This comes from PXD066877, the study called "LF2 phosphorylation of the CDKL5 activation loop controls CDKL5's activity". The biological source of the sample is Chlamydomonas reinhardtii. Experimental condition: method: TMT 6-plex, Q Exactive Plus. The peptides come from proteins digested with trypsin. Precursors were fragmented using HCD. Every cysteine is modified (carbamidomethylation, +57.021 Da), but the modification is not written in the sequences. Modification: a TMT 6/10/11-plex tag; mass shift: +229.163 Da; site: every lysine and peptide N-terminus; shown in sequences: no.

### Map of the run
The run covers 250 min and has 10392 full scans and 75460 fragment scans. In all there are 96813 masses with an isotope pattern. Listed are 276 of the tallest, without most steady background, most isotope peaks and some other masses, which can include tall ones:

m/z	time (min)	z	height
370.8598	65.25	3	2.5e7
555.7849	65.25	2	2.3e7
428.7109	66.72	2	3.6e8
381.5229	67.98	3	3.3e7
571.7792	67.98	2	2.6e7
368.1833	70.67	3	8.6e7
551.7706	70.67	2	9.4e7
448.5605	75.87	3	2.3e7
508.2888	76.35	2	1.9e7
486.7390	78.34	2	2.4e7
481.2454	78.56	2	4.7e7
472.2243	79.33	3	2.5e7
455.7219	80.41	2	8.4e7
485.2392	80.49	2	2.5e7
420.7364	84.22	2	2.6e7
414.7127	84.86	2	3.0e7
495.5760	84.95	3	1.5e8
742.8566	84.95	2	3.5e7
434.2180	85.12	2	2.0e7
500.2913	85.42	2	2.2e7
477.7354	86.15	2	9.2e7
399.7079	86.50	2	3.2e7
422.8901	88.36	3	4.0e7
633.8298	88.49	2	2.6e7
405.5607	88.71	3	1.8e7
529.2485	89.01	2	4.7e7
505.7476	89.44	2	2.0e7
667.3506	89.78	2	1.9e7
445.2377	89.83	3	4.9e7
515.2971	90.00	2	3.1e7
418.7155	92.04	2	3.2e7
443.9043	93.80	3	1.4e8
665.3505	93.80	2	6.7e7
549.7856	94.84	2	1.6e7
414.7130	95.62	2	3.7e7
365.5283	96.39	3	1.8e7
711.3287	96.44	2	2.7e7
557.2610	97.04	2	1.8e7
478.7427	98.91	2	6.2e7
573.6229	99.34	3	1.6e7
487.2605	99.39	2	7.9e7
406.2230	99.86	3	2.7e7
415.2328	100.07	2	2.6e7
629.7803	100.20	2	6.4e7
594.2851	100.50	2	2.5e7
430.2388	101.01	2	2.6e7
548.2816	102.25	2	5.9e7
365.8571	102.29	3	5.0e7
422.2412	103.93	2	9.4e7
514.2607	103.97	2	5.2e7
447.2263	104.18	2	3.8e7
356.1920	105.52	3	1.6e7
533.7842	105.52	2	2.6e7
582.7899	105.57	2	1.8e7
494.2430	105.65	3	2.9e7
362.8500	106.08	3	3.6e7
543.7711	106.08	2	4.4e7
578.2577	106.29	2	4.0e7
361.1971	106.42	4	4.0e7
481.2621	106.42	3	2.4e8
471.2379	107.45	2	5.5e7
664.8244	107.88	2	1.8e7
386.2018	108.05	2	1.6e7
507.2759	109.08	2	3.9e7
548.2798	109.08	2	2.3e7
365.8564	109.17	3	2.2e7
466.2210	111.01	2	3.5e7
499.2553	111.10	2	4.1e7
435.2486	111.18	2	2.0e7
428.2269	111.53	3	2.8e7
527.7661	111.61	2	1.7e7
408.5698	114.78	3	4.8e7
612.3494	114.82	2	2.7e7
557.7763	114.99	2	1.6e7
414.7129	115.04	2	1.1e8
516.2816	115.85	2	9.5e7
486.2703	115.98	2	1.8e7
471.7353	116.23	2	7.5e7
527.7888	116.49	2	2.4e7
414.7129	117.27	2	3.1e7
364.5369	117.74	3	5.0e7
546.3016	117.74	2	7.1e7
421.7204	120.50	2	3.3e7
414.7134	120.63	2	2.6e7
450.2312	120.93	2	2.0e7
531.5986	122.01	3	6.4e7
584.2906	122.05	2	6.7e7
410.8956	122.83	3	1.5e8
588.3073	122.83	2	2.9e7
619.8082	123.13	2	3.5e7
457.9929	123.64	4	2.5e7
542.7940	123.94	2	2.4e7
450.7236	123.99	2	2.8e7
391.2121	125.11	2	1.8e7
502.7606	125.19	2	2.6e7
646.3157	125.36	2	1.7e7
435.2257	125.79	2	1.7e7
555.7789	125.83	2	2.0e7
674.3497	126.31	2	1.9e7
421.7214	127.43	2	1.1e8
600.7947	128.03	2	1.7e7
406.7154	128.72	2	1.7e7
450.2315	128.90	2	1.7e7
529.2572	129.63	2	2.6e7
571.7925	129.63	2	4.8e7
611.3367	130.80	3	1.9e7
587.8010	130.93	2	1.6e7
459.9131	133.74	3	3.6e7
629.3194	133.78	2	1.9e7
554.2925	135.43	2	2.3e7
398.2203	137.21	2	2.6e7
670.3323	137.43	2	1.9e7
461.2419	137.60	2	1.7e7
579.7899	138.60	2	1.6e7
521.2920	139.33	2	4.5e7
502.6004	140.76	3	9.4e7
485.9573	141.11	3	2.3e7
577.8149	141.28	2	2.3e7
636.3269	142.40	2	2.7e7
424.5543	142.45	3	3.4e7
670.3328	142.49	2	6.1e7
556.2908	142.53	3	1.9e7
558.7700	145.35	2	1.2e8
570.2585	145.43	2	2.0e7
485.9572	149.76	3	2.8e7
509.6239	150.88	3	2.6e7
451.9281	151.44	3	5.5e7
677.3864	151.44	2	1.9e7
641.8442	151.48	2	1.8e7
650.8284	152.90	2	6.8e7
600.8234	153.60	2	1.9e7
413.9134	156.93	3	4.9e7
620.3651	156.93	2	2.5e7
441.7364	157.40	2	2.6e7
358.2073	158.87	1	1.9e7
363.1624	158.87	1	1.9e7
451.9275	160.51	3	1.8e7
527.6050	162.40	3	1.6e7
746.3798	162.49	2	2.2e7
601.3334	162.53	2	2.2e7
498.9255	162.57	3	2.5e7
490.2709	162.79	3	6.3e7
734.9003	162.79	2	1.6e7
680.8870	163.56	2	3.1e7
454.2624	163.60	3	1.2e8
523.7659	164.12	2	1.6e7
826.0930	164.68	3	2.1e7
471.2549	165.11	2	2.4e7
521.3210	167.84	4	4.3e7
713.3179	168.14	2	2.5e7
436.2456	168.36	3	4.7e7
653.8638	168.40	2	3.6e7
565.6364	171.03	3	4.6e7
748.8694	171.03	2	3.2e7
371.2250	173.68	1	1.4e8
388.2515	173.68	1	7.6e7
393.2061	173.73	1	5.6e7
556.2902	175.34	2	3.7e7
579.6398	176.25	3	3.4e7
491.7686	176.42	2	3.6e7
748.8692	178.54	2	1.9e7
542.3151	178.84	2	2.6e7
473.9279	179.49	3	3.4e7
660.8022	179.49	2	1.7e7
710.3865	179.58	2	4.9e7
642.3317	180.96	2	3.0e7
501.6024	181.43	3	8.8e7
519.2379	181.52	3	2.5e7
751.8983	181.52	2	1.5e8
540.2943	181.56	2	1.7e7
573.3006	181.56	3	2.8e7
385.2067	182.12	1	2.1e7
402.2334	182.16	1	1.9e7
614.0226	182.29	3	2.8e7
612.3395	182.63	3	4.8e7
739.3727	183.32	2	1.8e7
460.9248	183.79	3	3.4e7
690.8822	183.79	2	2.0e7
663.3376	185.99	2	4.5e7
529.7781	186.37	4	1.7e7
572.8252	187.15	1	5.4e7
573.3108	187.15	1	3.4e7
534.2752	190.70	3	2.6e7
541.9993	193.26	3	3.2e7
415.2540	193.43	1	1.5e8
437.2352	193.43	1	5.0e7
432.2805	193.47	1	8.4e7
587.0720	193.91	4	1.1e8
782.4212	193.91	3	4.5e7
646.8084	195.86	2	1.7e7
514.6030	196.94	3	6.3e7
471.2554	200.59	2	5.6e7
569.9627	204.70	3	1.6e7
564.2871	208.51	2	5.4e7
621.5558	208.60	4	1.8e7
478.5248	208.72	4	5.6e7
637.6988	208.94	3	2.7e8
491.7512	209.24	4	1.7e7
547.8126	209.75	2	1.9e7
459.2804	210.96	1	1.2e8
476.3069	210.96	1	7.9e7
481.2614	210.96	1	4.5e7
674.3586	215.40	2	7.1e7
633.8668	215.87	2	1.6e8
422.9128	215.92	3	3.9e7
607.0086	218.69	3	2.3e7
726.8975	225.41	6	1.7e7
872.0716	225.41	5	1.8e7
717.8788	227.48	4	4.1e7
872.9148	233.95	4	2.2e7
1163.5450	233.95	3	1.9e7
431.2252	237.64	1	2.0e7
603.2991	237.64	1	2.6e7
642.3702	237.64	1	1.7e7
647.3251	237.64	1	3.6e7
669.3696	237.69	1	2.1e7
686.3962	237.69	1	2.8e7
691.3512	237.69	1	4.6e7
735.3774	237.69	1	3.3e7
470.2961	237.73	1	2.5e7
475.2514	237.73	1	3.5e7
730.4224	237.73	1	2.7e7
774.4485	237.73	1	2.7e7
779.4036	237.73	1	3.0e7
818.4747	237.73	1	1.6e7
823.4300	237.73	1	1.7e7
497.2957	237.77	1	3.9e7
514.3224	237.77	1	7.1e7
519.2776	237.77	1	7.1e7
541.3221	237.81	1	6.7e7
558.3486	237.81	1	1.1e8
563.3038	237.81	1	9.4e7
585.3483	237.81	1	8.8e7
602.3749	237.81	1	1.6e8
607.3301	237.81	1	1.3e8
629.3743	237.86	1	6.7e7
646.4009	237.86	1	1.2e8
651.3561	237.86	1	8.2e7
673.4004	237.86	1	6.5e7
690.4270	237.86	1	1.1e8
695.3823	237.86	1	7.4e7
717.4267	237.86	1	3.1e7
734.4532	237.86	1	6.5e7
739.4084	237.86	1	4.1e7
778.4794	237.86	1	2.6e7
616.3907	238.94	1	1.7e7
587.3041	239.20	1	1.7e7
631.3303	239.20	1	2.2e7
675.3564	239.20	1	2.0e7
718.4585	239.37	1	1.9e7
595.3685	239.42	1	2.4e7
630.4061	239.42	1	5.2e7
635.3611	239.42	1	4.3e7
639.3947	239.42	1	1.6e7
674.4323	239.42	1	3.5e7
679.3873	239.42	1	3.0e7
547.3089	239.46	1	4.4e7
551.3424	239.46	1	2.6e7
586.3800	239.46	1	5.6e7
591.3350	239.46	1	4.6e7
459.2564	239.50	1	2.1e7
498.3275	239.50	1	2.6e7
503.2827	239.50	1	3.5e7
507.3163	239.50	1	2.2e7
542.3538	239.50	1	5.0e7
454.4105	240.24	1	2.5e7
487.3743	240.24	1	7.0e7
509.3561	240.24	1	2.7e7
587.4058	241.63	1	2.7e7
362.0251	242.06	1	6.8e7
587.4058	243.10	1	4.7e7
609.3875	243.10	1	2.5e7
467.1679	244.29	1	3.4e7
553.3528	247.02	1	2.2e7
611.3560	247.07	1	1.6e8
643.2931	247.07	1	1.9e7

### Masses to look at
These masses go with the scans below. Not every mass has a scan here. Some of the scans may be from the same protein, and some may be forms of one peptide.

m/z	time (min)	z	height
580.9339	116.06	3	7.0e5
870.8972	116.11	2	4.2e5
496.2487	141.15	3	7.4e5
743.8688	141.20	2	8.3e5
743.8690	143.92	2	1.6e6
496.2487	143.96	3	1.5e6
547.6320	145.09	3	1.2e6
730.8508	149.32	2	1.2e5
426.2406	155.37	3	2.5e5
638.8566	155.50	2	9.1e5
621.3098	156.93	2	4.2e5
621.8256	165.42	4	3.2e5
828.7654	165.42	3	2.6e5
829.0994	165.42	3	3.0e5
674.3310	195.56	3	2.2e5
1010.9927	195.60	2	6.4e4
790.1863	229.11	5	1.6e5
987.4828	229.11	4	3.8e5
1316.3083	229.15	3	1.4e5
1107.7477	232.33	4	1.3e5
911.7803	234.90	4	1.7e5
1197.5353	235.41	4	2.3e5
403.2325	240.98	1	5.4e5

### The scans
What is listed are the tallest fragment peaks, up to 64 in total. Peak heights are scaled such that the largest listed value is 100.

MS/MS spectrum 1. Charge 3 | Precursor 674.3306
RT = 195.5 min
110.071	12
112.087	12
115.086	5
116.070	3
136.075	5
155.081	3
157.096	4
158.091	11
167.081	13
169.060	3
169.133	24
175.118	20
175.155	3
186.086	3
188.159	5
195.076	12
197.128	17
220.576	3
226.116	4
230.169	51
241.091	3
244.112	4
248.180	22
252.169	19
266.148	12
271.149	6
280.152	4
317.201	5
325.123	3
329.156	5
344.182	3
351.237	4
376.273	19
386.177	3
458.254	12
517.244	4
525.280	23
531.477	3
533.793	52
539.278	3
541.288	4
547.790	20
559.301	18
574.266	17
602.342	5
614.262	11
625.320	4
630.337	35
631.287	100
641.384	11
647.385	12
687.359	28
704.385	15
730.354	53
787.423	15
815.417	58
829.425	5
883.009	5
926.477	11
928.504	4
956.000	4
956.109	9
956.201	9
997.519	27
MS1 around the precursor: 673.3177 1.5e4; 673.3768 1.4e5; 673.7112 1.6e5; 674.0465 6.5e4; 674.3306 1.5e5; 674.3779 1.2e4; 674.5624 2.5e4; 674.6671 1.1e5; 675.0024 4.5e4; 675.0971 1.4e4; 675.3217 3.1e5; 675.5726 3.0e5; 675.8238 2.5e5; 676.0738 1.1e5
Suggested sequence: NNTAGQLS[+79.9663]PVVGGGGGGGGR [firm, 99%]
Source protein: Uncharacterized protein (CHLRE_01g020650v5, A0A2K3E639)
Ion assignments: 175.118 [y1+ +R], 517.244 [y7+], 574.266 [y8+ +G], 631.287 [y9+ +G], 730.354 [y10+ +V], 829.425 [y11+ +V], 926.477 [y12+ +P], 458.254 [b2+ +NN], 559.301 [b3+ +T], 630.337 [b4+ +A], 687.359 [b5+ +G], 815.417 [b6+ +Q], 928.504 [b7+ +L], 158.091 [y1-NH3+], 271.149 [y3-H2O+], 329.156 [y4-NH3+], 386.177 [y5-NH3+], 614.262 [y9-NH3+], 541.288 [b3-H2O+], 997.519 [b8-H3PO4+], 602.342 [a4+], 787.423 [a6+], 157.096 [int(VG)], 169.133 [int(PV-CO)], 186.086 [int(GQ)], 197.128 [int(PV)], 112.087 [R-NH3 immonium], 230.169 [whole tag]

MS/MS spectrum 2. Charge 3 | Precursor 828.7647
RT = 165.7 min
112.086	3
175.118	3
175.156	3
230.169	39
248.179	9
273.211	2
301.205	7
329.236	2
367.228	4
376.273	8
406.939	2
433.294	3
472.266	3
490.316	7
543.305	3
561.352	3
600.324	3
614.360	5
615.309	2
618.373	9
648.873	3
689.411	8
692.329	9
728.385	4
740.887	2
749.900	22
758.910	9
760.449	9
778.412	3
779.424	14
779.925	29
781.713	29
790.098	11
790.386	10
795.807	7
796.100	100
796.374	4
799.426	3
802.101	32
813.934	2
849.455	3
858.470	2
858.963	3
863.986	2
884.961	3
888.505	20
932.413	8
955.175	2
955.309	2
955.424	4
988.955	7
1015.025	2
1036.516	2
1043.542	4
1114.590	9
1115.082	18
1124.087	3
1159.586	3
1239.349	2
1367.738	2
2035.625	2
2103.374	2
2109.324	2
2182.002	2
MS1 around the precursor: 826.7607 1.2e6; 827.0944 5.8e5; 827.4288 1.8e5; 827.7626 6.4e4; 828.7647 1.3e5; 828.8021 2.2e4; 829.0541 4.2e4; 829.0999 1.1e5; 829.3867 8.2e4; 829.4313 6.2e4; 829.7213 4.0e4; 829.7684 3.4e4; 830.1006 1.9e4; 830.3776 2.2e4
Suggested sequence: AGGGAGAGAAKS[+79.9663]SDGAAAGAGGK [good, 90%]; AGGGAGAGAAKSS[+79.9663]DGAAAGAGGK [speculative, 10%]
Source protein: Uncharacterized protein (CHLRE_16g674515v5, A8J3B6)
Ion assignments (best match): 376.273 [y1+ +K], 433.294 [y2+ +G], 490.316 [y3+ +G], 561.352 [y4+ +A], 618.373 [y5+ +G], 689.411 [y6+ +A], 760.449 [y7+ +A], 888.505 [y9+ +GA], 301.205 [b1+ +A], 472.266 [b4+ +GGG], 543.305 [b5+ +A], 600.324 [b6+ +G], 728.385 [b8+ +AG], 799.426 [b9+ +A], 614.360 [b11++ +AK], 1159.586 [y12-H3PO4+], 858.470 [y16-H3PO4++], 1043.542 [y22-H3PO4++], 648.873 [b12-H3PO4++], 749.900 [b14-H3PO4++], 778.412 [b15-H3PO4++], 813.934 [b16-H3PO4++], 849.455 [b17-H3PO4++], 884.961 [b18-H3PO4++], 273.211 [a1+], 796.100 [precursor-H3PO4+++], 230.169 [whole tag]

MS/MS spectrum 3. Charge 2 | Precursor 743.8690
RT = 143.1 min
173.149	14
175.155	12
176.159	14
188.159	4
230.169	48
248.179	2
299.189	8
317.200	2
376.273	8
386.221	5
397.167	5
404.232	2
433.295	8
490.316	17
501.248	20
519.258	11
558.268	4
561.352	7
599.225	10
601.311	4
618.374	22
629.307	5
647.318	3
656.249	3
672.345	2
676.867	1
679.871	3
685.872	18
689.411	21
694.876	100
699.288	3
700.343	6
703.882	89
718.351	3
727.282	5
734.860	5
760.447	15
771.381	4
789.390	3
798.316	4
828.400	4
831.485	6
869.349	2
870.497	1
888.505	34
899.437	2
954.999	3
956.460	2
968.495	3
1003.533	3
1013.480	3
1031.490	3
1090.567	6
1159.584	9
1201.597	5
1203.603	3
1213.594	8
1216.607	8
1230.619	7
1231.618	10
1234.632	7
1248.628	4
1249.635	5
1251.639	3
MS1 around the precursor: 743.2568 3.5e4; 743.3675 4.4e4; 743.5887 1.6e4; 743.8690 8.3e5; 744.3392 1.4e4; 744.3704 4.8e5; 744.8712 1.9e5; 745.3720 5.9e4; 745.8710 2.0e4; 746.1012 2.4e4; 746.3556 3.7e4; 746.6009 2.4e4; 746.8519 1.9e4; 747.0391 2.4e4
Against scan 2, this peptide measures about 997.55 Da lighter. Shared peaks include scan 2's y1+, y2+, y3+, y4+, y5+, y6+, y7+ and y9+.
Suggested sequence: S[+79.9663]SDGAAAGAGGK [good, 95%]; SS[+79.9663]DGAAAGAGGK [speculative, 5%]
Source protein: Uncharacterized protein (CHLRE_16g674515v5, A8J3B6)
Ion assignments (best match): 376.273 [y1+ +K], 433.295 [y2+ +G], 490.316 [y3+ +G], 561.352 [y4+ +A], 618.374 [y5+ +G], 689.411 [y6+ +A], 760.447 [y7+ +A], 831.485 [y8+ +A], 888.505 [y9+ +G], 1003.533 [y10+ +D], 1090.567 [y11+ +S], 397.167 [b1+ +S[+79.9663]], 599.225 [b3+ +SD], 656.249 [b4+ +G], 727.282 [b5+ +A], 798.316 [b6+ +A], 869.349 [b7+ +A], 386.221 [b2-H3PO4+], 501.248 [b3-H3PO4+], 558.268 [b4-H3PO4+], 629.307 [b5-H3PO4+], 700.343 [b6-H3PO4+], 771.381 [b7-H3PO4+], 828.400 [b8-H3PO4+], 899.437 [b9-H3PO4+], 956.460 [b10-H3PO4+], 1013.480 [b11-H3PO4+], 699.288 [a5+], 694.876 [precursor-H3PO4++], 734.860 [precursor-H2O++], 230.169 [whole tag]

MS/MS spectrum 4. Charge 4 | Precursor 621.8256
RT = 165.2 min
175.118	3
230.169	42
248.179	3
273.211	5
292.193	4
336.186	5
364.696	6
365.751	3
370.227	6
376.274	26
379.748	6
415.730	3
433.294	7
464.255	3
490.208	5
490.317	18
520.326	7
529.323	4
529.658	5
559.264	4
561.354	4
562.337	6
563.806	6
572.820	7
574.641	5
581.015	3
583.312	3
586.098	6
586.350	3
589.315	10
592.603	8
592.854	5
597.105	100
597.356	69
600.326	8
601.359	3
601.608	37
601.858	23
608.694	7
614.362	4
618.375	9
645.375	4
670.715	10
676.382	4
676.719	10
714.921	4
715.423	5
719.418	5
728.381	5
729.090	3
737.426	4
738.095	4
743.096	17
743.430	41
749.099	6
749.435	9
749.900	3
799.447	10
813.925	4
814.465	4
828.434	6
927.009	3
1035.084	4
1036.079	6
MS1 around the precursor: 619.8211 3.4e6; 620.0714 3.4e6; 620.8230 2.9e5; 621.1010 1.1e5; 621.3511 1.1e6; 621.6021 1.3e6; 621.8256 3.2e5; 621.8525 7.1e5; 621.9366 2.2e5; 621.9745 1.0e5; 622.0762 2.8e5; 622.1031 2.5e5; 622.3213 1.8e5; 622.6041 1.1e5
Suggested sequence: AGGGAGAGAAKSS[+79.9663]DGAAAGAGGK [tentative, 50%]; AGGGAGAGAAKS[+79.9663]SDGAAAGAGGK [tentative, 40%]
Source protein: Uncharacterized protein (CHLRE_16g674515v5, A8J3B6)
Ion assignments (best match): 376.274 [y1+ +K], 433.294 [y2+ +G], 490.317 [y3+ +G], 561.354 [y4+ +A], 618.375 [y5+ +G], 600.326 [b6+], 728.381 [b8+ +AG], 614.362 [b11++ +AAK], 743.430 [y7-NH3+], 814.465 [y8-NH3+], 749.900 [b14-H3PO4++], 813.925 [b16-H3PO4++], 273.211 [a1+], 230.169 [whole tag]

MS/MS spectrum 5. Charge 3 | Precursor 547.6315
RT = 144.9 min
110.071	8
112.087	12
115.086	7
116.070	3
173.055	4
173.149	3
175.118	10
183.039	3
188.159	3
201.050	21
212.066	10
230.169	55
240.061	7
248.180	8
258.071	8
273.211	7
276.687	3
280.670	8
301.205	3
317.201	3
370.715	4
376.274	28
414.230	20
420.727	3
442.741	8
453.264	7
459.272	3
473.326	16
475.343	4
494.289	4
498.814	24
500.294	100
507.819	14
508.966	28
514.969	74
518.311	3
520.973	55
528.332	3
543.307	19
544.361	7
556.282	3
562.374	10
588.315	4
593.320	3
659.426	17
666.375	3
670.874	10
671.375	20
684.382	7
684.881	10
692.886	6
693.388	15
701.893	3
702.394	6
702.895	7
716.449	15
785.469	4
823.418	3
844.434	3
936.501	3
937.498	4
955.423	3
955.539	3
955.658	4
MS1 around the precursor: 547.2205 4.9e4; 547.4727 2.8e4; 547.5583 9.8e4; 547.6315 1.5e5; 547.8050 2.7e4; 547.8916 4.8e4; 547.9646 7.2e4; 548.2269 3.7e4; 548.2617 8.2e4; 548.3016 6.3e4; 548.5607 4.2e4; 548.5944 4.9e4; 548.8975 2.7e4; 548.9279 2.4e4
Suggested sequence: SSRPT[+79.9663]SGPSVK [tentative, 60%]; SSRPTS[+79.9663]GPSVK [tentative, 40%]
Source protein: Uncharacterized protein (CHLRE_01g020650v5, A0A2K3E639)
Ion assignments (best match): 376.274 [y1+ +K], 475.343 [y2+ +V], 562.374 [y3+ +S], 659.426 [y4+ +P], 716.449 [y5+ +G], 317.201 [b1+ +S], 280.670 [b3++ +SR], 544.361 [y3-H2O+], 785.469 [y6-H2O+], 543.307 [b3-NH3+], 370.715 [b5-H3PO4++], 414.230 [b6-H3PO4++], 442.741 [b7-H3PO4++], 514.969 [precursor-H3PO4+++], 112.087 [R-NH3 immonium], 230.169 [whole tag]

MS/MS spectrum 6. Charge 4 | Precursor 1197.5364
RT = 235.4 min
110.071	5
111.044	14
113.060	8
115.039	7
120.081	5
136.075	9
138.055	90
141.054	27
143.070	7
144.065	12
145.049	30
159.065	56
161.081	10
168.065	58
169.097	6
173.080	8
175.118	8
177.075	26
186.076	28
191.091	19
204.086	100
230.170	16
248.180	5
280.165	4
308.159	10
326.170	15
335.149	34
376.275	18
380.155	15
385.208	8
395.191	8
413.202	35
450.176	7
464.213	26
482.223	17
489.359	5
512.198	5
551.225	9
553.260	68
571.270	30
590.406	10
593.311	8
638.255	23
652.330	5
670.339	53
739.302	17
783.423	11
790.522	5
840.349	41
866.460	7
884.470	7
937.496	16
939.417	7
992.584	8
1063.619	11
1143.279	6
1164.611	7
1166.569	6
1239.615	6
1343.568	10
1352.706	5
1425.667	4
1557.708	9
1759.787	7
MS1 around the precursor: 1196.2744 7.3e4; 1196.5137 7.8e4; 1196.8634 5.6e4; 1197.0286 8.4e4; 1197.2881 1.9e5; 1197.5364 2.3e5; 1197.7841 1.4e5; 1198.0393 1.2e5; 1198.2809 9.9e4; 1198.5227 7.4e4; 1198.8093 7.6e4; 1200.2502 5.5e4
Suggested sequence: not identified

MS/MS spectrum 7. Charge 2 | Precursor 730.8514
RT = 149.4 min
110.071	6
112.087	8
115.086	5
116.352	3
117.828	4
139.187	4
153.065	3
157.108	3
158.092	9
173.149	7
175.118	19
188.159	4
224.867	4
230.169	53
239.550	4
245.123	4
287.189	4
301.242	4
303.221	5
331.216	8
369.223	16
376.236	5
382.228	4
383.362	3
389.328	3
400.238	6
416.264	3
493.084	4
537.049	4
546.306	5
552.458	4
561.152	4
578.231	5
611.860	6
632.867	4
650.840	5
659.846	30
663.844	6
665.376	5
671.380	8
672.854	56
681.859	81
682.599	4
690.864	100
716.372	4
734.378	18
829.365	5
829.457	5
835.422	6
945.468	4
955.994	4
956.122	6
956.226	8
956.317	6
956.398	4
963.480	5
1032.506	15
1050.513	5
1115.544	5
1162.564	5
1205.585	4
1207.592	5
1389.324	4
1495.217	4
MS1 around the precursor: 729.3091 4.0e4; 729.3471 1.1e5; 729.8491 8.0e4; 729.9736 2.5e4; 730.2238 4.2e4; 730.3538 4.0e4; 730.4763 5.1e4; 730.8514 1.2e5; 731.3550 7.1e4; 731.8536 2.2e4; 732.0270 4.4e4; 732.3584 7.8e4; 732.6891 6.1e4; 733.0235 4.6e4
Suggested sequence: TS[+79.9663]QTSLANSSR [good, 90%]
Source protein: Uncharacterized protein (CHLRE_01g020650v5, A0A2K3E639)
Ion assignments: 175.118 [y1+ +R], 734.378 [y7+], 835.422 [y8+ +T], 963.480 [y9+ +Q], 331.216 [b1+ +T], 157.108 [y1-H2O+], 158.092 [y1-NH3+], 245.123 [y2-NH3+], 945.468 [y9-H2O+], 1032.506 [y10-H3PO4+], 400.238 [b2-H3PO4+], 716.372 [b5-H3PO4+], 829.457 [b6-H3PO4+], 303.221 [a1+], 681.859 [precursor-H3PO4++], 112.087 [R-NH3 immonium], 230.169 [whole tag]

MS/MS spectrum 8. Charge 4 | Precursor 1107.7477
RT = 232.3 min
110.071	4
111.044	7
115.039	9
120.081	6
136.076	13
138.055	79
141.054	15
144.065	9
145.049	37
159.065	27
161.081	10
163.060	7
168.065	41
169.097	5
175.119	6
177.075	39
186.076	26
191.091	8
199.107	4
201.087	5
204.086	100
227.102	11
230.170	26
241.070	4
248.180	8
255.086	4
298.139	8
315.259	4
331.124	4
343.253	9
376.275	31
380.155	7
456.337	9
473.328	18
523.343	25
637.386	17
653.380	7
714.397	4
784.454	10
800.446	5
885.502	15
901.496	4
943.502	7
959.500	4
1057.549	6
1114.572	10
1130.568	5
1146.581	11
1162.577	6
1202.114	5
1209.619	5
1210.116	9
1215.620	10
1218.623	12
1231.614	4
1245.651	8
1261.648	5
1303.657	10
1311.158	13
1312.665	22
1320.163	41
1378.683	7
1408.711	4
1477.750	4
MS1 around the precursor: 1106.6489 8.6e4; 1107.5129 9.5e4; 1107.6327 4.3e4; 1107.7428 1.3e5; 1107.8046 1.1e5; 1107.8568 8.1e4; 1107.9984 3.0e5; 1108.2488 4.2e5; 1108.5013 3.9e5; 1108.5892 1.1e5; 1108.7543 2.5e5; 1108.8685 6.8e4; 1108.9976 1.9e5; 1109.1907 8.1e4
Suggested sequence: unassigned

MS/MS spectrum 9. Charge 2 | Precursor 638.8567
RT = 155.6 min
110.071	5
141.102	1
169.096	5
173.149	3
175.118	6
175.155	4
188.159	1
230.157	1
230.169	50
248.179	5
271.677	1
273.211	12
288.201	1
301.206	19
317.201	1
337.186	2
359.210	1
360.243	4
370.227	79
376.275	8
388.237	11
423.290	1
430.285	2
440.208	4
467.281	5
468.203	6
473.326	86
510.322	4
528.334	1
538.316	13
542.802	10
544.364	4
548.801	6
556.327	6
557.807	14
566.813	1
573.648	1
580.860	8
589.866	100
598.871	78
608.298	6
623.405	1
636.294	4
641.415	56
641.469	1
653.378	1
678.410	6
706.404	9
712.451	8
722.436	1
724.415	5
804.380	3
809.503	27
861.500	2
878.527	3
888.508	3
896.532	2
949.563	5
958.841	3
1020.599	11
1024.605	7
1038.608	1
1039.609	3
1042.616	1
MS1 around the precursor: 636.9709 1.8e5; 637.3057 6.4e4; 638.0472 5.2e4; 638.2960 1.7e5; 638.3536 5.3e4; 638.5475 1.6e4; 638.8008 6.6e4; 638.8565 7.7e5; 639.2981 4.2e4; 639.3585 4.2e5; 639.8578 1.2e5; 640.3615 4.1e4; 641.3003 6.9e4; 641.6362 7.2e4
Suggested sequence: AS[+79.9663]PAPAPK [good, 90%]
Ion assignments: 376.275 [y1+ +K], 473.326 [y2+ +P], 544.364 [y3+ +A], 641.415 [y4+ +P], 712.451 [y5+ +A], 809.503 [y6+ +P], 301.206 [b1+ +A], 468.203 [b2+ +S[+79.9663]], 636.294 [b4+ +PA], 804.380 [b6+ +PA], 623.405 [y4-H2O+], 878.527 [y7-H3PO4+], 370.227 [b2-H3PO4+], 467.281 [b3-H3PO4+], 538.316 [b4-H3PO4+], 706.404 [b6-H3PO4+], 273.211 [a1+], 440.208 [a2+], 608.298 [a4+], 589.866 [precursor-H3PO4++], 141.102 [int(PA-CO)], 169.096 [int(PA)], 337.186 [int(PAPA)], 230.169 [whole tag]

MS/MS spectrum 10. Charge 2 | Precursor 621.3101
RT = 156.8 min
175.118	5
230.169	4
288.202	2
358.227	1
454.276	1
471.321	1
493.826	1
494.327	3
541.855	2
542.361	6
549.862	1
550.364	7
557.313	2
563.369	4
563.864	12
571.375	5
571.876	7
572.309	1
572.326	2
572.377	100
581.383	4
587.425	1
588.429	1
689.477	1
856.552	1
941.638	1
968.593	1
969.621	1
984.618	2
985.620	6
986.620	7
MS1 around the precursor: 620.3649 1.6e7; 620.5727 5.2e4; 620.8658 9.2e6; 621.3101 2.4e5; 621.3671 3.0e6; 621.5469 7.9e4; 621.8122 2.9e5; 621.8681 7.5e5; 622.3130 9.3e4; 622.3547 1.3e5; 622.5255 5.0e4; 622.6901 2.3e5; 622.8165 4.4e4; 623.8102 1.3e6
Suggested sequence: QLPT[+79.9663]SSSGR [speculative, 30%]; QLPTS[+79.9663]SSGR [speculative, 25%]; QLPTSS[+79.9663]SGR [speculative, 20%]; QLPTSSS[+79.9663]GR [speculative, 15%]
Source protein: Uncharacterized protein (CHLRE_01g020650v5, A0A2K3E639)
Ion assignments (best match): 175.118 [y1+ +R], 358.227 [b1+ +Q], 471.321 [b2+ +L], 550.364 [b3-H2O+], 572.326 [precursor-H3PO4++], 230.169 [whole tag]

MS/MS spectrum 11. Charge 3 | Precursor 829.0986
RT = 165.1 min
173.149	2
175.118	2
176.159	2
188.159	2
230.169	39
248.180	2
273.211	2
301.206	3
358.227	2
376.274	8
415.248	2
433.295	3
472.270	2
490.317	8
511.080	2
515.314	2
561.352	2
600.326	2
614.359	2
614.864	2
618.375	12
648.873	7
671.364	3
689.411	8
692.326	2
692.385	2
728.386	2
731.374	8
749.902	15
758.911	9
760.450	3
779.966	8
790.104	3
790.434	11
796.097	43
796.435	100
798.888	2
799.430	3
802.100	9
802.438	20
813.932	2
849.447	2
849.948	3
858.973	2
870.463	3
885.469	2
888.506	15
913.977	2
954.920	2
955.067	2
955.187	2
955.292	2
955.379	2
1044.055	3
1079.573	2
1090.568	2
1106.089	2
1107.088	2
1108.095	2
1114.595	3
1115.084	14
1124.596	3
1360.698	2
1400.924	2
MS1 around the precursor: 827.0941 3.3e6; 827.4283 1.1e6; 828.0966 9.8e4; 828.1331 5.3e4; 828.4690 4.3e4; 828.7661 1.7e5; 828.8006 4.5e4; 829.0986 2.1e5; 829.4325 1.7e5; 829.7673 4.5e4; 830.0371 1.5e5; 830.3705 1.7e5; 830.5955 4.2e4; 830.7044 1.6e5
Suggested sequence: AGGGAGAGAAKS[+79.9663]SDGAAAGAGGK at M+1 [firm, 98%]
Source protein: Uncharacterized protein (CHLRE_16g674515v5, A8J3B6)
Ion assignments: 376.274 [y1+ +K], 433.295 [y2+ +G], 490.317 [y3+ +G], 561.352 [y4+ +A], 618.375 [y5+ +G], 689.411 [y6+ +A], 760.450 [y7+ +A], 888.506 [y9+ +GA], 1090.568 [y11+ +SD], 301.206 [b1+ +A], 358.227 [b2+ +G], 415.248 [b3+ +G], 472.270 [b4+ +G], 600.326 [b6+ +AG], 671.364 [b7+ +A], 728.386 [b8+ +G], 799.430 [b9+ +A], 870.463 [b10+ +A], 614.359 [b11++ +K], 798.888 [b14++ +S[+79.9663]SD], 648.873 [b12-H3PO4++], 692.385 [b13-H3PO4++], 749.902 [b14-H3PO4++], 813.932 [b16-H3PO4++], 849.447 [b17-H3PO4++], 273.211 [a1+], 796.097 [precursor-H3PO4+++], 230.169 [whole tag], 614.864 [b11++ isotope], 796.435 [precursor-H3PO4+++ isotope], 849.948 [b17-H3PO4++ isotope]

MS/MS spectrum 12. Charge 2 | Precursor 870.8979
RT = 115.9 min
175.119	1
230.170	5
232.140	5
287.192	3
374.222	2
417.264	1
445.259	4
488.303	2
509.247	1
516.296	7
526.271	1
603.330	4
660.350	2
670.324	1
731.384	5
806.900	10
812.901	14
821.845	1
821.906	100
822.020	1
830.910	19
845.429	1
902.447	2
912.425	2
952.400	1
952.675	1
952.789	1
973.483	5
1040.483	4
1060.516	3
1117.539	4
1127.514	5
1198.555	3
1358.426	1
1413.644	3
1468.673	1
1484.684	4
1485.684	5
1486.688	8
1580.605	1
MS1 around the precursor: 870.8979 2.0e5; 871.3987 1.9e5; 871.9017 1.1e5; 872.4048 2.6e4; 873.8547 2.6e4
Suggested sequence: GSAASGAGGGASGPAGS[+79.9663]GR [firm, 99%]
Source protein: Uncharacterized protein (CHLRE_01g020650v5, A0A2K3E639)
Ion assignments: 175.119 [y1+ +R], 232.140 [y2+ +G], 287.192 [b1+ +G], 374.222 [b2+ +S], 445.259 [b3+ +A], 516.296 [b4+ +A], 603.330 [b5+ +S], 660.350 [b6+ +G], 731.384 [b7+ +A], 845.429 [b9+ +GG], 902.447 [b10+ +G], 973.483 [b11+ +A], 1060.516 [b12+ +S], 1117.539 [b13+ +G], 526.271 [y6-H3PO4+], 670.324 [y8-H3PO4+], 912.425 [y12-H3PO4+], 1040.483 [y14-H3PO4+], 1127.514 [y15-H3PO4+], 1198.555 [y16-H3PO4+], 417.264 [a3+], 488.303 [a4+], 821.906 [precursor-H3PO4++], 230.170 [whole tag]

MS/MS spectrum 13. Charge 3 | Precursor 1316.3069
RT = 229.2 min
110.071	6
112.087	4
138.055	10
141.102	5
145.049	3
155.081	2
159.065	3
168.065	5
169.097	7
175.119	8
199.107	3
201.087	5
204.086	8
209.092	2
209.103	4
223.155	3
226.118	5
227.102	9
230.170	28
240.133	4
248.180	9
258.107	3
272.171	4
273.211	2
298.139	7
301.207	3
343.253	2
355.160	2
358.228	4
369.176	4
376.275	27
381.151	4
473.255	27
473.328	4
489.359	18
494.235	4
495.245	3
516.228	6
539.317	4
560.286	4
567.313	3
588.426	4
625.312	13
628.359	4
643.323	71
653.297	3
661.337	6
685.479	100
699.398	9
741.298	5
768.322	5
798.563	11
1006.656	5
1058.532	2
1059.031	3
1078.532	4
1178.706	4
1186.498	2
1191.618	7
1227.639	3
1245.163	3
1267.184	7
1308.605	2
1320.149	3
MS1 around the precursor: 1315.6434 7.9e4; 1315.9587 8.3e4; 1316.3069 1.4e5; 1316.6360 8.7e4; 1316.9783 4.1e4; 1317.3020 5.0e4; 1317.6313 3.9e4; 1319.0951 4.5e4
Suggested sequence: GADSTPPSTALPGGGGGGGGVDSTSGSS[+79.9663]ADGDAHIPVIK at M+2 [speculative, 20%]; GADSTPPSTALPGGGGGGGGVDS[+79.9663]TSGSSADGDAHIPVIK at M+2 [speculative, 20%]; GADSTPPSTALPGGGGGGGGVDSTSGS[+79.9663]SADGDAHIPVIK at M+2 [speculative, 20%]; GADSTPPSTALPGGGGGGGGVDSTS[+79.9663]GSSADGDAHIPVIK at M+2 [speculative, 15%]
Source protein: Uncharacterized protein (CHLRE_16g674515v5, A8J3B6), if the peptide is right
Ion assignments (best match): 376.275 [y1+ +K], 489.359 [y2+ +I], 588.426 [y3+ +V], 685.479 [y4+ +P], 798.563 [y5+ +I], 1006.656 [y7+ +AH], 1178.706 [y9+ +GD], 358.228 [b2+ +GA], 473.255 [b3+ +D], 560.286 [b4+ +S], 661.337 [b5+ +T], 1227.639 [b11+], 643.323 [b5-H2O+], 155.081 [int(PG)], 199.107 [int(TP)], 209.103 [int(AH)], 381.151 [int(GDAH)], 567.313 [int(PPSTAL)], 110.071 [H immonium], 230.170 [whole tag]

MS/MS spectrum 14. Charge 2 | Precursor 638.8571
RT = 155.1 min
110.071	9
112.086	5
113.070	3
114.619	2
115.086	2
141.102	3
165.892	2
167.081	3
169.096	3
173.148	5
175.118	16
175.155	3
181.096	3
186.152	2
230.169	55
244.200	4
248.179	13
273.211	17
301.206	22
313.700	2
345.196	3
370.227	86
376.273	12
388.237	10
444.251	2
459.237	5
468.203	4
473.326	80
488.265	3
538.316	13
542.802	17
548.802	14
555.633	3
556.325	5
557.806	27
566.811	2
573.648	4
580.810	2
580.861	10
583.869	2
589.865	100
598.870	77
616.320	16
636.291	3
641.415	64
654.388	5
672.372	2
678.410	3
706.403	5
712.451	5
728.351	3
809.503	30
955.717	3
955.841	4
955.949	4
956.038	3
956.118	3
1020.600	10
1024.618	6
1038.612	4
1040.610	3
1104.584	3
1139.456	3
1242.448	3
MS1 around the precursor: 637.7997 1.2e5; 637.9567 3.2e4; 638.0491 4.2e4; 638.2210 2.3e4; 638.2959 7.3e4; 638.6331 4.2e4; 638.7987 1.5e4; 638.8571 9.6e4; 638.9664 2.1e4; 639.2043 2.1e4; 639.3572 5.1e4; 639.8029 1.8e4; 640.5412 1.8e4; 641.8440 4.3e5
Same precursor as scan 9. Shared peaks include scan 9's b1+, b2+, b4+, y1+, y2+, y4+, y5+ and y6+.
Suggested sequence: AS[+79.9663]PAPAPK [good, 85%]
Ion assignments: 376.273 [y1+ +K], 473.326 [y2+ +P], 641.415 [y4+ +PA], 712.451 [y5+ +A], 809.503 [y6+ +P], 301.206 [b1+ +A], 468.203 [b2+ +S[+79.9663]], 636.291 [b4+ +PA], 370.227 [b2-H3PO4+], 538.316 [b4-H3PO4+], 706.403 [b6-H3PO4+], 273.211 [a1+], 589.865 [precursor-H3PO4++], 141.102 [int(PA-CO)], 169.096 [int(PA)], 230.169 [whole tag]

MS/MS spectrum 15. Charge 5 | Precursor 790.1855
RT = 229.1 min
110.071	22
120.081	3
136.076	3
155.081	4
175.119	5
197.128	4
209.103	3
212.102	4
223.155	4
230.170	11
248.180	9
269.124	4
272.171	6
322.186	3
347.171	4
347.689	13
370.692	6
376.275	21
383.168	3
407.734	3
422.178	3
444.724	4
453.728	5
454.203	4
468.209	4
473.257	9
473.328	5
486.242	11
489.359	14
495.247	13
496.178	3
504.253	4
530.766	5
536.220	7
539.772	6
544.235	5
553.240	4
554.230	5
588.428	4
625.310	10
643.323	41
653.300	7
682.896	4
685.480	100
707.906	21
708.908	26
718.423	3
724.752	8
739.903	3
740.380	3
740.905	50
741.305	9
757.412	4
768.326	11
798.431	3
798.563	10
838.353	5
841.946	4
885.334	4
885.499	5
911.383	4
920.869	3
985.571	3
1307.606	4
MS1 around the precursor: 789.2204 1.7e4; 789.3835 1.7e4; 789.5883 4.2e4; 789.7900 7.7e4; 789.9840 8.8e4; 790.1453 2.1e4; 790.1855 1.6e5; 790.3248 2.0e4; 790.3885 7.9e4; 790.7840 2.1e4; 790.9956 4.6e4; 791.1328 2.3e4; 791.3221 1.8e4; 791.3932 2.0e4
Suggested sequence: GADST[+79.9663]PPSTALPGGGGGGGGVDSTSGSSADGDAHIPVIK at M+2 [tentative, 45%]; GADS[+79.9663]TPPSTALPGGGGGGGGVDSTSGSSADGDAHIPVIK at M+2 [tentative, 40%]
Source protein: Uncharacterized protein (CHLRE_16g674515v5, A8J3B6)
Ion assignments (best match): 376.275 [y1+ +K], 489.359 [y2+ +I], 588.428 [y3+ +V], 685.480 [y4+ +P], 798.563 [y5+ +I], 682.896 [y11++], 798.431 [y14++ +GSS], 841.946 [y15++ +S], 473.257 [b3+ +GAD], 741.305 [b5+ +ST[+79.9663]], 838.353 [b6+ +P], 1307.606 [b11+], 643.323 [b5-H3PO4+], 740.380 [b6-H3PO4+], 155.081 [int(PG)], 197.128 [int(PV)], 209.103 [int(AH)], 212.102 [int(PGG)], 269.124 [int(PGGG)], 322.186 [int(AHI)], 383.168 [int(PGGGGG)], 110.071 [H immonium], 230.170 [whole tag]

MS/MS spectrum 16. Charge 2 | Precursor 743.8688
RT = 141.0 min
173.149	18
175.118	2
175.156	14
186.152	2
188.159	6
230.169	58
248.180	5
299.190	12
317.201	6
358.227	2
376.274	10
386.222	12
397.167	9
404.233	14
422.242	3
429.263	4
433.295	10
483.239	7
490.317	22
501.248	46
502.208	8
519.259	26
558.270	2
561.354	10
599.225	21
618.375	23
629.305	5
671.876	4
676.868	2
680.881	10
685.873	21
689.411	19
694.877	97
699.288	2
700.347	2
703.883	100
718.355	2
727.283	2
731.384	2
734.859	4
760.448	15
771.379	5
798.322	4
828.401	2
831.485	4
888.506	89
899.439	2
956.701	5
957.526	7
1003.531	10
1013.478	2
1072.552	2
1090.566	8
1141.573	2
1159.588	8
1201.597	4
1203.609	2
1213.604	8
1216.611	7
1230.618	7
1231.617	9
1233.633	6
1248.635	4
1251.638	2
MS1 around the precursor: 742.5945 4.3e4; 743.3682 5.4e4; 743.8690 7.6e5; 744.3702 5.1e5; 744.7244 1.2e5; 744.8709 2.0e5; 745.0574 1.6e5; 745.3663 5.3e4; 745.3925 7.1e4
The same precursor as scan 3, but 2 min earlier. The peaks in common include that scan's y4+, y5+, y6+, y7+, y8+, y9+, y10+ and y11+.
Suggested sequence: S[+79.9663]SDGAAAGAGGK [good, 95%]
Source protein: Uncharacterized protein (CHLRE_16g674515v5, A8J3B6)
Ion assignments: 376.274 [y1+ +K], 433.295 [y2+ +G], 490.317 [y3+ +G], 561.354 [y4+ +A], 618.375 [y5+ +G], 689.411 [y6+ +A], 760.448 [y7+ +A], 831.485 [y8+ +A], 888.506 [y9+ +G], 1003.531 [y10+ +D], 1090.566 [y11+ +S], 397.167 [b1+ +S[+79.9663]], 599.225 [b3+ +SD], 727.283 [b5+ +GA], 798.322 [b6+ +A], 1072.552 [y11-H2O+], 386.222 [b2-H3PO4+], 501.248 [b3-H3PO4+], 558.270 [b4-H3PO4+], 629.305 [b5-H3PO4+], 700.347 [b6-H3PO4+], 771.379 [b7-H3PO4+], 828.401 [b8-H3PO4+], 899.439 [b9-H3PO4+], 1013.478 [b11-H3PO4+], 699.288 [a5+], 694.877 [precursor-H3PO4++], 734.859 [precursor-H2O++], 230.169 [whole tag]

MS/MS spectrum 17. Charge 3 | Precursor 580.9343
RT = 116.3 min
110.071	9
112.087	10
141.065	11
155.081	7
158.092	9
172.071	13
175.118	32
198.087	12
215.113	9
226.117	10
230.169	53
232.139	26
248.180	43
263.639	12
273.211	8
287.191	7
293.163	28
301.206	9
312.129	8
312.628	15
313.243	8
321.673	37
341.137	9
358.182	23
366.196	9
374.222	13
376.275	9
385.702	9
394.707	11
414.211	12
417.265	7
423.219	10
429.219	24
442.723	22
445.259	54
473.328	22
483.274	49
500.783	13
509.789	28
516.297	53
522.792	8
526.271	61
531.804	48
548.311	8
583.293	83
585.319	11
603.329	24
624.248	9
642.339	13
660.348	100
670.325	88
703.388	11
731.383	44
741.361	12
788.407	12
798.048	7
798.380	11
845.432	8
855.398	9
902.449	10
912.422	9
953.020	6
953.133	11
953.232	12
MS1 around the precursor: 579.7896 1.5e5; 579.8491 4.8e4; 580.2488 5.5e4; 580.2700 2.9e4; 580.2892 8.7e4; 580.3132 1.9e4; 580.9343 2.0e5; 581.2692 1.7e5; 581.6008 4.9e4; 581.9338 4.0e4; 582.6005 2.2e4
The same neutral mass as scan 12, at another charge and at about the same time. The peaks in common include scan 12's b4+, b5+, b6+, b7+, b9+, b10+, y1+ and y2+.
Suggested sequence: GSAASGAGGGASGPAGS[+79.9663]GR [firm, 99%]
Source protein: Uncharacterized protein (CHLRE_01g020650v5, A0A2K3E639)
Ion assignments: 175.118 [y1+ +R], 232.139 [y2+ +G], 624.248 [y6+], 312.628 [y6++], 341.137 [y7++ +G], 287.191 [b1+ +G], 374.222 [b2+ +S], 445.259 [b3+ +A], 516.297 [b4+ +A], 603.329 [b5+ +S], 660.348 [b6+ +G], 731.383 [b7+ +A], 788.407 [b8+ +G], 845.432 [b9+ +G], 902.449 [b10+ +G], 158.092 [y1-NH3+], 215.113 [y2-NH3+], 358.182 [y4-H3PO4+], 429.219 [y5-H3PO4+], 526.271 [y6-H3PO4+], 263.639 [y6-H3PO4++], 583.293 [y7-H3PO4+], 670.325 [y8-H3PO4+], 741.361 [y9-H3PO4+], 798.380 [y10-H3PO4+], 855.398 [y11-H3PO4+], 912.422 [y12-H3PO4+], 585.319 [b5-H2O+], 642.339 [b6-H2O+], 417.265 [a3+], 703.388 [a7+], 155.081 [int(GP)], 172.071 [int(GGG)], 226.117 [int(GPA)], 112.087 [R-NH3 immonium], 230.169 [whole tag]

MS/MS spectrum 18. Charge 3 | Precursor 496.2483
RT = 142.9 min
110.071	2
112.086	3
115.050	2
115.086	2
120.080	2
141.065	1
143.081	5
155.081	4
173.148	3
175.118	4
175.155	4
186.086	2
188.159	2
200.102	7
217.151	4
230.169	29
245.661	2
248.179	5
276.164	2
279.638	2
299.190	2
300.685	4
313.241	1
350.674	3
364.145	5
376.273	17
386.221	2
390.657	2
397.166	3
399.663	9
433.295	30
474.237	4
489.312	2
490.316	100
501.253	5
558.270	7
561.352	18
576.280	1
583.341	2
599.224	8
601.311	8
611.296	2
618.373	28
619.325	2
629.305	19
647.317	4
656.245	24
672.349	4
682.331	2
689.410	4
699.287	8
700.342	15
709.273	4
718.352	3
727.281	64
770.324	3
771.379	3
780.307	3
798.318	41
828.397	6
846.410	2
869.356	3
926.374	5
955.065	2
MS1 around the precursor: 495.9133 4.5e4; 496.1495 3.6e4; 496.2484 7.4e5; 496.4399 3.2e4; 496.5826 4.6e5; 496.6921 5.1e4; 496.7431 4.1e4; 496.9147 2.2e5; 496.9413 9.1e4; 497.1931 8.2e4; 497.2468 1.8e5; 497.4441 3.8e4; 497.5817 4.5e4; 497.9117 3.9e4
The same neutral mass as scan 16, at another charge, but 2 min later. Shared peaks include scan 16's b5+, b6+, y1+, y2+, y3+, y4+, y5+ and y6+.
Suggested sequence: S[+79.9663]SDGAAAGAGGK [good, 90%]; SS[+79.9663]DGAAAGAGGK [speculative, 10%]
Source protein: Uncharacterized protein (CHLRE_16g674515v5, A8J3B6)
Ion assignments (best match): 376.273 [y1+ +K], 433.295 [y2+ +G], 217.151 [y2++], 490.316 [y3+ +G], 245.661 [y3++], 561.352 [y4+ +A], 618.373 [y5+ +G], 689.410 [y6+ +A], 397.166 [b1+ +S[+79.9663]], 599.224 [b3+ +SD], 656.245 [b4+ +G], 727.281 [b5+ +A], 798.318 [b6+ +A], 869.356 [b7+ +A], 926.374 [b8+ +G], 386.221 [b2-H3PO4+], 558.270 [b4-H3PO4+], 629.305 [b5-H3PO4+], 709.273 [b5-H2O+], 700.342 [b6-H3PO4+], 780.307 [b6-H2O+], 771.379 [b7-H3PO4+], 828.397 [b8-H3PO4+], 699.287 [a5+], 770.324 [a6+], 115.050 [int(GG)], 115.086 [int(AA-CO)], 143.081 [int(AA)], 186.086 [int(GAG)], 200.102 [int(GAA)], 230.169 [whole tag]

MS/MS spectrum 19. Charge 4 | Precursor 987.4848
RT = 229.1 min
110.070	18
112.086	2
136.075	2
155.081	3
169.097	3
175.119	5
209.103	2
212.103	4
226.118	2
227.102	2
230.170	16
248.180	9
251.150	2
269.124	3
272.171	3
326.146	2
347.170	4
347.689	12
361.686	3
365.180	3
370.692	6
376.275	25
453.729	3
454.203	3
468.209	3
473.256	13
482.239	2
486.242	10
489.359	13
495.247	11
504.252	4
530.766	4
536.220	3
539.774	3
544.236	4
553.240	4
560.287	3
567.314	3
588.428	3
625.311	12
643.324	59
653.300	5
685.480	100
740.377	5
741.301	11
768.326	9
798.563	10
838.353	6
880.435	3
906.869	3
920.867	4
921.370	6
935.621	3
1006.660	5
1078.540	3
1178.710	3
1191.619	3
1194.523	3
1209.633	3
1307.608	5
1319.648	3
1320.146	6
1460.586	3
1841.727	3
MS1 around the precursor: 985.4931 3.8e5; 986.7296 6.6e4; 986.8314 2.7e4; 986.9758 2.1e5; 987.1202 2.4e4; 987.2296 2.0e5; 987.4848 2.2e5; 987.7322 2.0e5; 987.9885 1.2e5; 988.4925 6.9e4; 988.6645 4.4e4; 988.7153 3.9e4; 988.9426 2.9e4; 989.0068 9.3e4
Suggested sequence: GADST[+79.9663]PPSTALPGGGGGGGGVDSTSGSSADGDAHIPVIK at M+2 [good, 90%]
Source protein: Uncharacterized protein (CHLRE_16g674515v5, A8J3B6)
Ion assignments: 376.275 [y1+ +K], 489.359 [y2+ +I], 588.428 [y3+ +V], 685.480 [y4+ +P], 798.563 [y5+ +I], 935.621 [y6+ +H], 1006.660 [y7+ +A], 1178.710 [y9+ +GD], 1319.648 [y28++], 473.256 [b3+ +GAD], 560.287 [b4+ +S], 741.301 [b5+ +T[+79.9663]], 838.353 [b6+ +P], 1194.523 [b10+], 1307.608 [b11+ +L], 643.324 [b5-H3PO4+], 740.377 [b6-H3PO4+], 1209.633 [b11-H3PO4+], 155.081 [int(PG)], 209.103 [int(AH)], 212.103 [int(PGG)], 251.150 [int(HI)], 269.124 [int(PGGG)], 326.146 [int(PGGGG)], 567.314 [int(PPSTAL)], 110.070 [H immonium], 230.170 [whole tag], 1320.146 [y28++ isotope]

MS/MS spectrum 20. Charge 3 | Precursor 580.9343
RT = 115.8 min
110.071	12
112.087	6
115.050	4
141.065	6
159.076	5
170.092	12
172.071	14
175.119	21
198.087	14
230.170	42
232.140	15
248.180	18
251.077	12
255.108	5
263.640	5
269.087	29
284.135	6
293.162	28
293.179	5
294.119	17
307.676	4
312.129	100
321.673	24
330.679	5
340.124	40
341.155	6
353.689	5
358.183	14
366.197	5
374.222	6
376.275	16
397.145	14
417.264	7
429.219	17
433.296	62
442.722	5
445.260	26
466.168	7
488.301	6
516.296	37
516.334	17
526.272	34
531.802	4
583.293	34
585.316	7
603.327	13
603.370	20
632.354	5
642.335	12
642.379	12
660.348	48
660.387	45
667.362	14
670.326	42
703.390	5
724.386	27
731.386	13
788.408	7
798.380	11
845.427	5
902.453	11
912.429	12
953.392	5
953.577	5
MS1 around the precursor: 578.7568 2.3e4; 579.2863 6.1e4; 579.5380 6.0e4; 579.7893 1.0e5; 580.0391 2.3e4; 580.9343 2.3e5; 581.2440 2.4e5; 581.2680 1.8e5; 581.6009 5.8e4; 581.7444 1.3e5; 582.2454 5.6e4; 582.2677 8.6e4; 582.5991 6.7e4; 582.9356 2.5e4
The same precursor as scan 17. The peaks in common include that scan's b5+, b6+, b7+, b8+, b9+, b10+, y1+ and y2+.
Suggested sequence: GSAASGAGGGASGPAGS[+79.9663]GR [firm, 99%]
Source protein: Uncharacterized protein (CHLRE_01g020650v5, A0A2K3E639)
Ion assignments: 175.119 [y1+ +R], 232.140 [y2+ +G], 374.222 [b2+ +GS], 445.260 [b3+ +A], 516.296 [b4+ +A], 603.327 [b5+ +S], 660.348 [b6+ +G], 731.386 [b7+ +A], 788.408 [b8+ +G], 845.427 [b9+ +G], 902.453 [b10+ +G], 358.183 [y4-H3PO4+], 429.219 [y5-H3PO4+], 526.272 [y6-H3PO4+], 263.640 [y6-H3PO4++], 583.293 [y7-H3PO4+], 670.326 [y8-H3PO4+], 798.380 [y10-H3PO4+], 912.429 [y12-H3PO4+], 585.316 [b5-H2O+], 642.335 [b6-H2O+], 417.264 [a3+], 488.301 [a4+], 632.354 [a6+], 703.390 [a7+], 172.071 [int(GGG)], 112.087 [R-NH3 immonium], 230.170 [whole tag]

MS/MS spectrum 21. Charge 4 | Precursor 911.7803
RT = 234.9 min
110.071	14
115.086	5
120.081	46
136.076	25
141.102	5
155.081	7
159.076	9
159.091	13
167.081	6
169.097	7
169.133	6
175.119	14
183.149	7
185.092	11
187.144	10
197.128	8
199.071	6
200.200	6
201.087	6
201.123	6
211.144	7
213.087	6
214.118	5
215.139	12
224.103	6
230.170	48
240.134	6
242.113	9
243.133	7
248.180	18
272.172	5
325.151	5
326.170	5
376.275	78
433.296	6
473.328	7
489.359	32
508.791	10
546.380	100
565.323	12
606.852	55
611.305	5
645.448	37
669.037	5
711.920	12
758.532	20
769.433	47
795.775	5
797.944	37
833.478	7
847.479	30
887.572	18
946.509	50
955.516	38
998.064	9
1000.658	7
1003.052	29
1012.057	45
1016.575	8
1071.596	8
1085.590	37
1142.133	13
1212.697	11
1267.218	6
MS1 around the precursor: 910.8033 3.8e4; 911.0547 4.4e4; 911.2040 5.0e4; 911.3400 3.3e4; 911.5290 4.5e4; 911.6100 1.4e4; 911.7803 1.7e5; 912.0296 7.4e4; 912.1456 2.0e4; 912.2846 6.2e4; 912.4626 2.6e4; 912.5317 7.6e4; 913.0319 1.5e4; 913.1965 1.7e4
Suggested sequence: NEEGKPVPLDGVESLFLTGTTIELVGLK at M+1 [firm, 99%]
Source protein: Uncharacterized protein (CHLRE_16g674515v5, A8J3B6)
Ion assignments: 376.275 [y1+ +K], 489.359 [y2+ +L], 546.380 [y3+ +G], 645.448 [y4+ +V], 758.532 [y5+ +L], 887.572 [y6+ +E], 1000.658 [y7+ +I], 1016.575 [b5+], 508.791 [b5++], 1212.697 [b7+ +PV], 606.852 [b7++], 711.920 [b9++ +PL], 769.433 [b10++ +D], 797.944 [b11++ +G], 847.479 [b12++ +V], 955.516 [b14++ +ES], 1012.057 [b15++ +L], 1085.590 [b16++ +F], 1142.133 [b17++ +L], 946.509 [b14-H2O++], 1003.052 [b15-H2O++], 159.076 [int(TG)], 169.133 [int(PV-CO)], 183.149 [int(PL-CO)], 187.144 [int(LT-CO)], 197.128 [int(PV)], 201.123 [int(SL)], 211.144 [int(PL)], 215.139 [int(LT)], 243.133 [int(IE)], 326.170 [int(PLD)], 611.305 [int(PLDGVE)], 120.081 [F immonium], 230.170 [whole tag]

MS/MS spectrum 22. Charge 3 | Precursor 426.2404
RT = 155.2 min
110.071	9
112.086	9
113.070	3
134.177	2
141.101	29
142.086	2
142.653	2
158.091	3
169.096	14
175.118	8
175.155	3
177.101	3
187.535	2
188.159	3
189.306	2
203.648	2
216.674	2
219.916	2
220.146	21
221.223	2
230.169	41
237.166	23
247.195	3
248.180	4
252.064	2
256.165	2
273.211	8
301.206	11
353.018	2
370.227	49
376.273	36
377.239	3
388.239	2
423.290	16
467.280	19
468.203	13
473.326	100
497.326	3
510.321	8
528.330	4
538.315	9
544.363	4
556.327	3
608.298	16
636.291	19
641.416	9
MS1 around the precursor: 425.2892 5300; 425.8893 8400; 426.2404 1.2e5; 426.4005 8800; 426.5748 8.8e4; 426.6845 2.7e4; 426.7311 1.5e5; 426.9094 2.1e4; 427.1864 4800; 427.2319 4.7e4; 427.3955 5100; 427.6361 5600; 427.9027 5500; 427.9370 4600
Same neutral mass as scan 14, at another charge and at about the same time. Shared peaks include scan 14's b1+, b2+, b4+, y1+, y2+ and y4+.
Suggested sequence: AS[+79.9663]PAPAPK [good, 90%]
Ion assignments: 376.273 [y1+ +K], 473.326 [y2+ +P], 237.166 [y2++], 544.363 [y3+ +A], 641.416 [y4+ +P], 301.206 [b1+ +A], 468.203 [b2+ +S[+79.9663]], 636.291 [b4+ +PA], 370.227 [b2-H3PO4+], 467.280 [b3-H3PO4+], 538.315 [b4-H3PO4+], 273.211 [a1+], 608.298 [a4+], 141.101 [int(PA-CO)], 169.096 [int(PA)], 230.169 [whole tag]

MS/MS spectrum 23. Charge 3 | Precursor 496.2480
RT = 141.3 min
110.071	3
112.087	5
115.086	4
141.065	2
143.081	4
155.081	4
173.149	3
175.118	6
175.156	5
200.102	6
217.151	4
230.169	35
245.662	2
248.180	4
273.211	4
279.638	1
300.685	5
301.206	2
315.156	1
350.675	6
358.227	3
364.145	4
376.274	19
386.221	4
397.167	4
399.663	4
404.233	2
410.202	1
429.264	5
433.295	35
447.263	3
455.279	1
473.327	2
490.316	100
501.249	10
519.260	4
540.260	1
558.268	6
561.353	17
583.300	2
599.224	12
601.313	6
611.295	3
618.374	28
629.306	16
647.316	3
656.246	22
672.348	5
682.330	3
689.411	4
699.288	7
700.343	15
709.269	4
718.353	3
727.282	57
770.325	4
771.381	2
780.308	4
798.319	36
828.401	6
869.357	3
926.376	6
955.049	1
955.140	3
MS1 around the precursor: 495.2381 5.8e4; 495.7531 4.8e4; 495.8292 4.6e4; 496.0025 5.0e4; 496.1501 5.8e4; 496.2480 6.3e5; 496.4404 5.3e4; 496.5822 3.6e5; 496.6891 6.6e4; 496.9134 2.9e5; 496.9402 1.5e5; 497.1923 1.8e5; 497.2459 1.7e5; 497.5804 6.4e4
The same neutral mass as scan 16, in a different charge state and at about the same time. Shared peaks include scan 16's b5+, b6+, y1+, y2+, y3+, y4+, y5+ and y6+.
Suggested sequence: S[+79.9663]SDGAAAGAGGK [fair, 70%]; SS[+79.9663]DGAAAGAGGK [speculative, 25%]
Source protein: Uncharacterized protein (CHLRE_16g674515v5, A8J3B6)
Ion assignments (best match): 376.274 [y1+ +K], 433.295 [y2+ +G], 217.151 [y2++], 490.316 [y3+ +G], 245.662 [y3++], 561.353 [y4+ +A], 618.374 [y5+ +G], 689.411 [y6+ +A], 397.167 [b1+ +S[+79.9663]], 599.224 [b3+ +SD], 656.246 [b4+ +G], 727.282 [b5+ +A], 798.319 [b6+ +A], 869.357 [b7+ +A], 926.376 [b8+ +G], 386.221 [b2-H3PO4+], 501.249 [b3-H3PO4+], 558.268 [b4-H3PO4+], 629.306 [b5-H3PO4+], 709.269 [b5-H2O+], 700.343 [b6-H3PO4+], 780.308 [b6-H2O+], 771.381 [b7-H3PO4+], 828.401 [b8-H3PO4+], 699.288 [a5+], 770.325 [a6+], 115.086 [int(AA-CO)], 143.081 [int(AA)], 200.102 [int(GAA)], 230.169 [whole tag]

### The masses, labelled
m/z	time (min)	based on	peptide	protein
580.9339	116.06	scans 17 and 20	GSAASGAGGGASGPAGS[+79.9663]GR	Uncharacterized protein (A0A2K3E639)
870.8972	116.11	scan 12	GSAASGAGGGASGPAGS[+79.9663]GR	Uncharacterized protein (A0A2K3E639)
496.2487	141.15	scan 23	S[+79.9663]SDGAAAGAGGK (site uncertain)	Uncharacterized protein (A8J3B6)
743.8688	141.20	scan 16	S[+79.9663]SDGAAAGAGGK	Uncharacterized protein (A8J3B6)
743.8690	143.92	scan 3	S[+79.9663]SDGAAAGAGGK (site uncertain)	Uncharacterized protein (A8J3B6)
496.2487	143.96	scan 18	S[+79.9663]SDGAAAGAGGK (site uncertain)	Uncharacterized protein (A8J3B6)
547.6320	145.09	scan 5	SSRPT[+79.9663]SGPSVK (site uncertain)	Uncharacterized protein (A0A2K3E639)
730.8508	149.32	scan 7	TS[+79.9663]QTSLANSSR	Uncharacterized protein (A0A2K3E639)
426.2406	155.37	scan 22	AS[+79.9663]PAPAPK	-
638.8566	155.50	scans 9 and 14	AS[+79.9663]PAPAPK	-
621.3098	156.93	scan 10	QLPT[+79.9663]SSSGR (site uncertain)	Uncharacterized protein (A0A2K3E639)
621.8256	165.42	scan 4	AGGGAGAGAAKSS[+79.9663]DGAAAGAGGK (site uncertain)	Uncharacterized protein (A8J3B6)
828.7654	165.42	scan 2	AGGGAGAGAAKS[+79.9663]SDGAAAGAGGK (site uncertain)	Uncharacterized protein (A8J3B6)
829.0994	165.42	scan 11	AGGGAGAGAAKS[+79.9663]SDGAAAGAGGK at M+1	Uncharacterized protein (A8J3B6)
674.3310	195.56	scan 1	NNTAGQLS[+79.9663]PVVGGGGGGGGR	Uncharacterized protein (A0A2K3E639)
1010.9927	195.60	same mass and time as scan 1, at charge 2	NNTAGQLS[+79.9663]PVVGGGGGGGGR	Uncharacterized protein (A0A2K3E639)
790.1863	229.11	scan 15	GADST[+79.9663]PPSTALPGGGGGGGGVDSTSGSSADGDAHIPVIK at M+2 (site uncertain)	Uncharacterized protein (A8J3B6)
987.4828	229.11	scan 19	GADST[+79.9663]PPSTALPGGGGGGGGVDSTSGSSADGDAHIPVIK at M+2	Uncharacterized protein (A8J3B6)
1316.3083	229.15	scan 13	GADSTPPSTALPGGGGGGGGVDSTSGSS[+79.9663]ADGDAHIPVIK at M+2 (only a guess)	Uncharacterized protein (A8J3B6), if the peptide is right
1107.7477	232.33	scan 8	unassigned	-
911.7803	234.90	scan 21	NEEGKPVPLDGVESLFLTGTTIELVGLK at M+1	Uncharacterized protein (A8J3B6)
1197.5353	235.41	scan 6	unassigned	-
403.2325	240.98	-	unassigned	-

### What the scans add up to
- Scans 1, 5, 7, 10, 12, 17 and 20: 5 peptides of Uncharacterized protein (CHLRE_01g020650v5, A0A2K3E639). These scans cover residues 49-59, 575-583, 662-700 and 1173-1183 of its 1253 residues.
- Scans 2, 3, 4, 11, 15, 16, 18, 19, 21 and 23: 4 peptides of Uncharacterized protein (CHLRE_16g674515v5, A8J3B6). These scans cover residues 139-166 and 563-624 of its 1024 residues. Scan 13 may belong here too.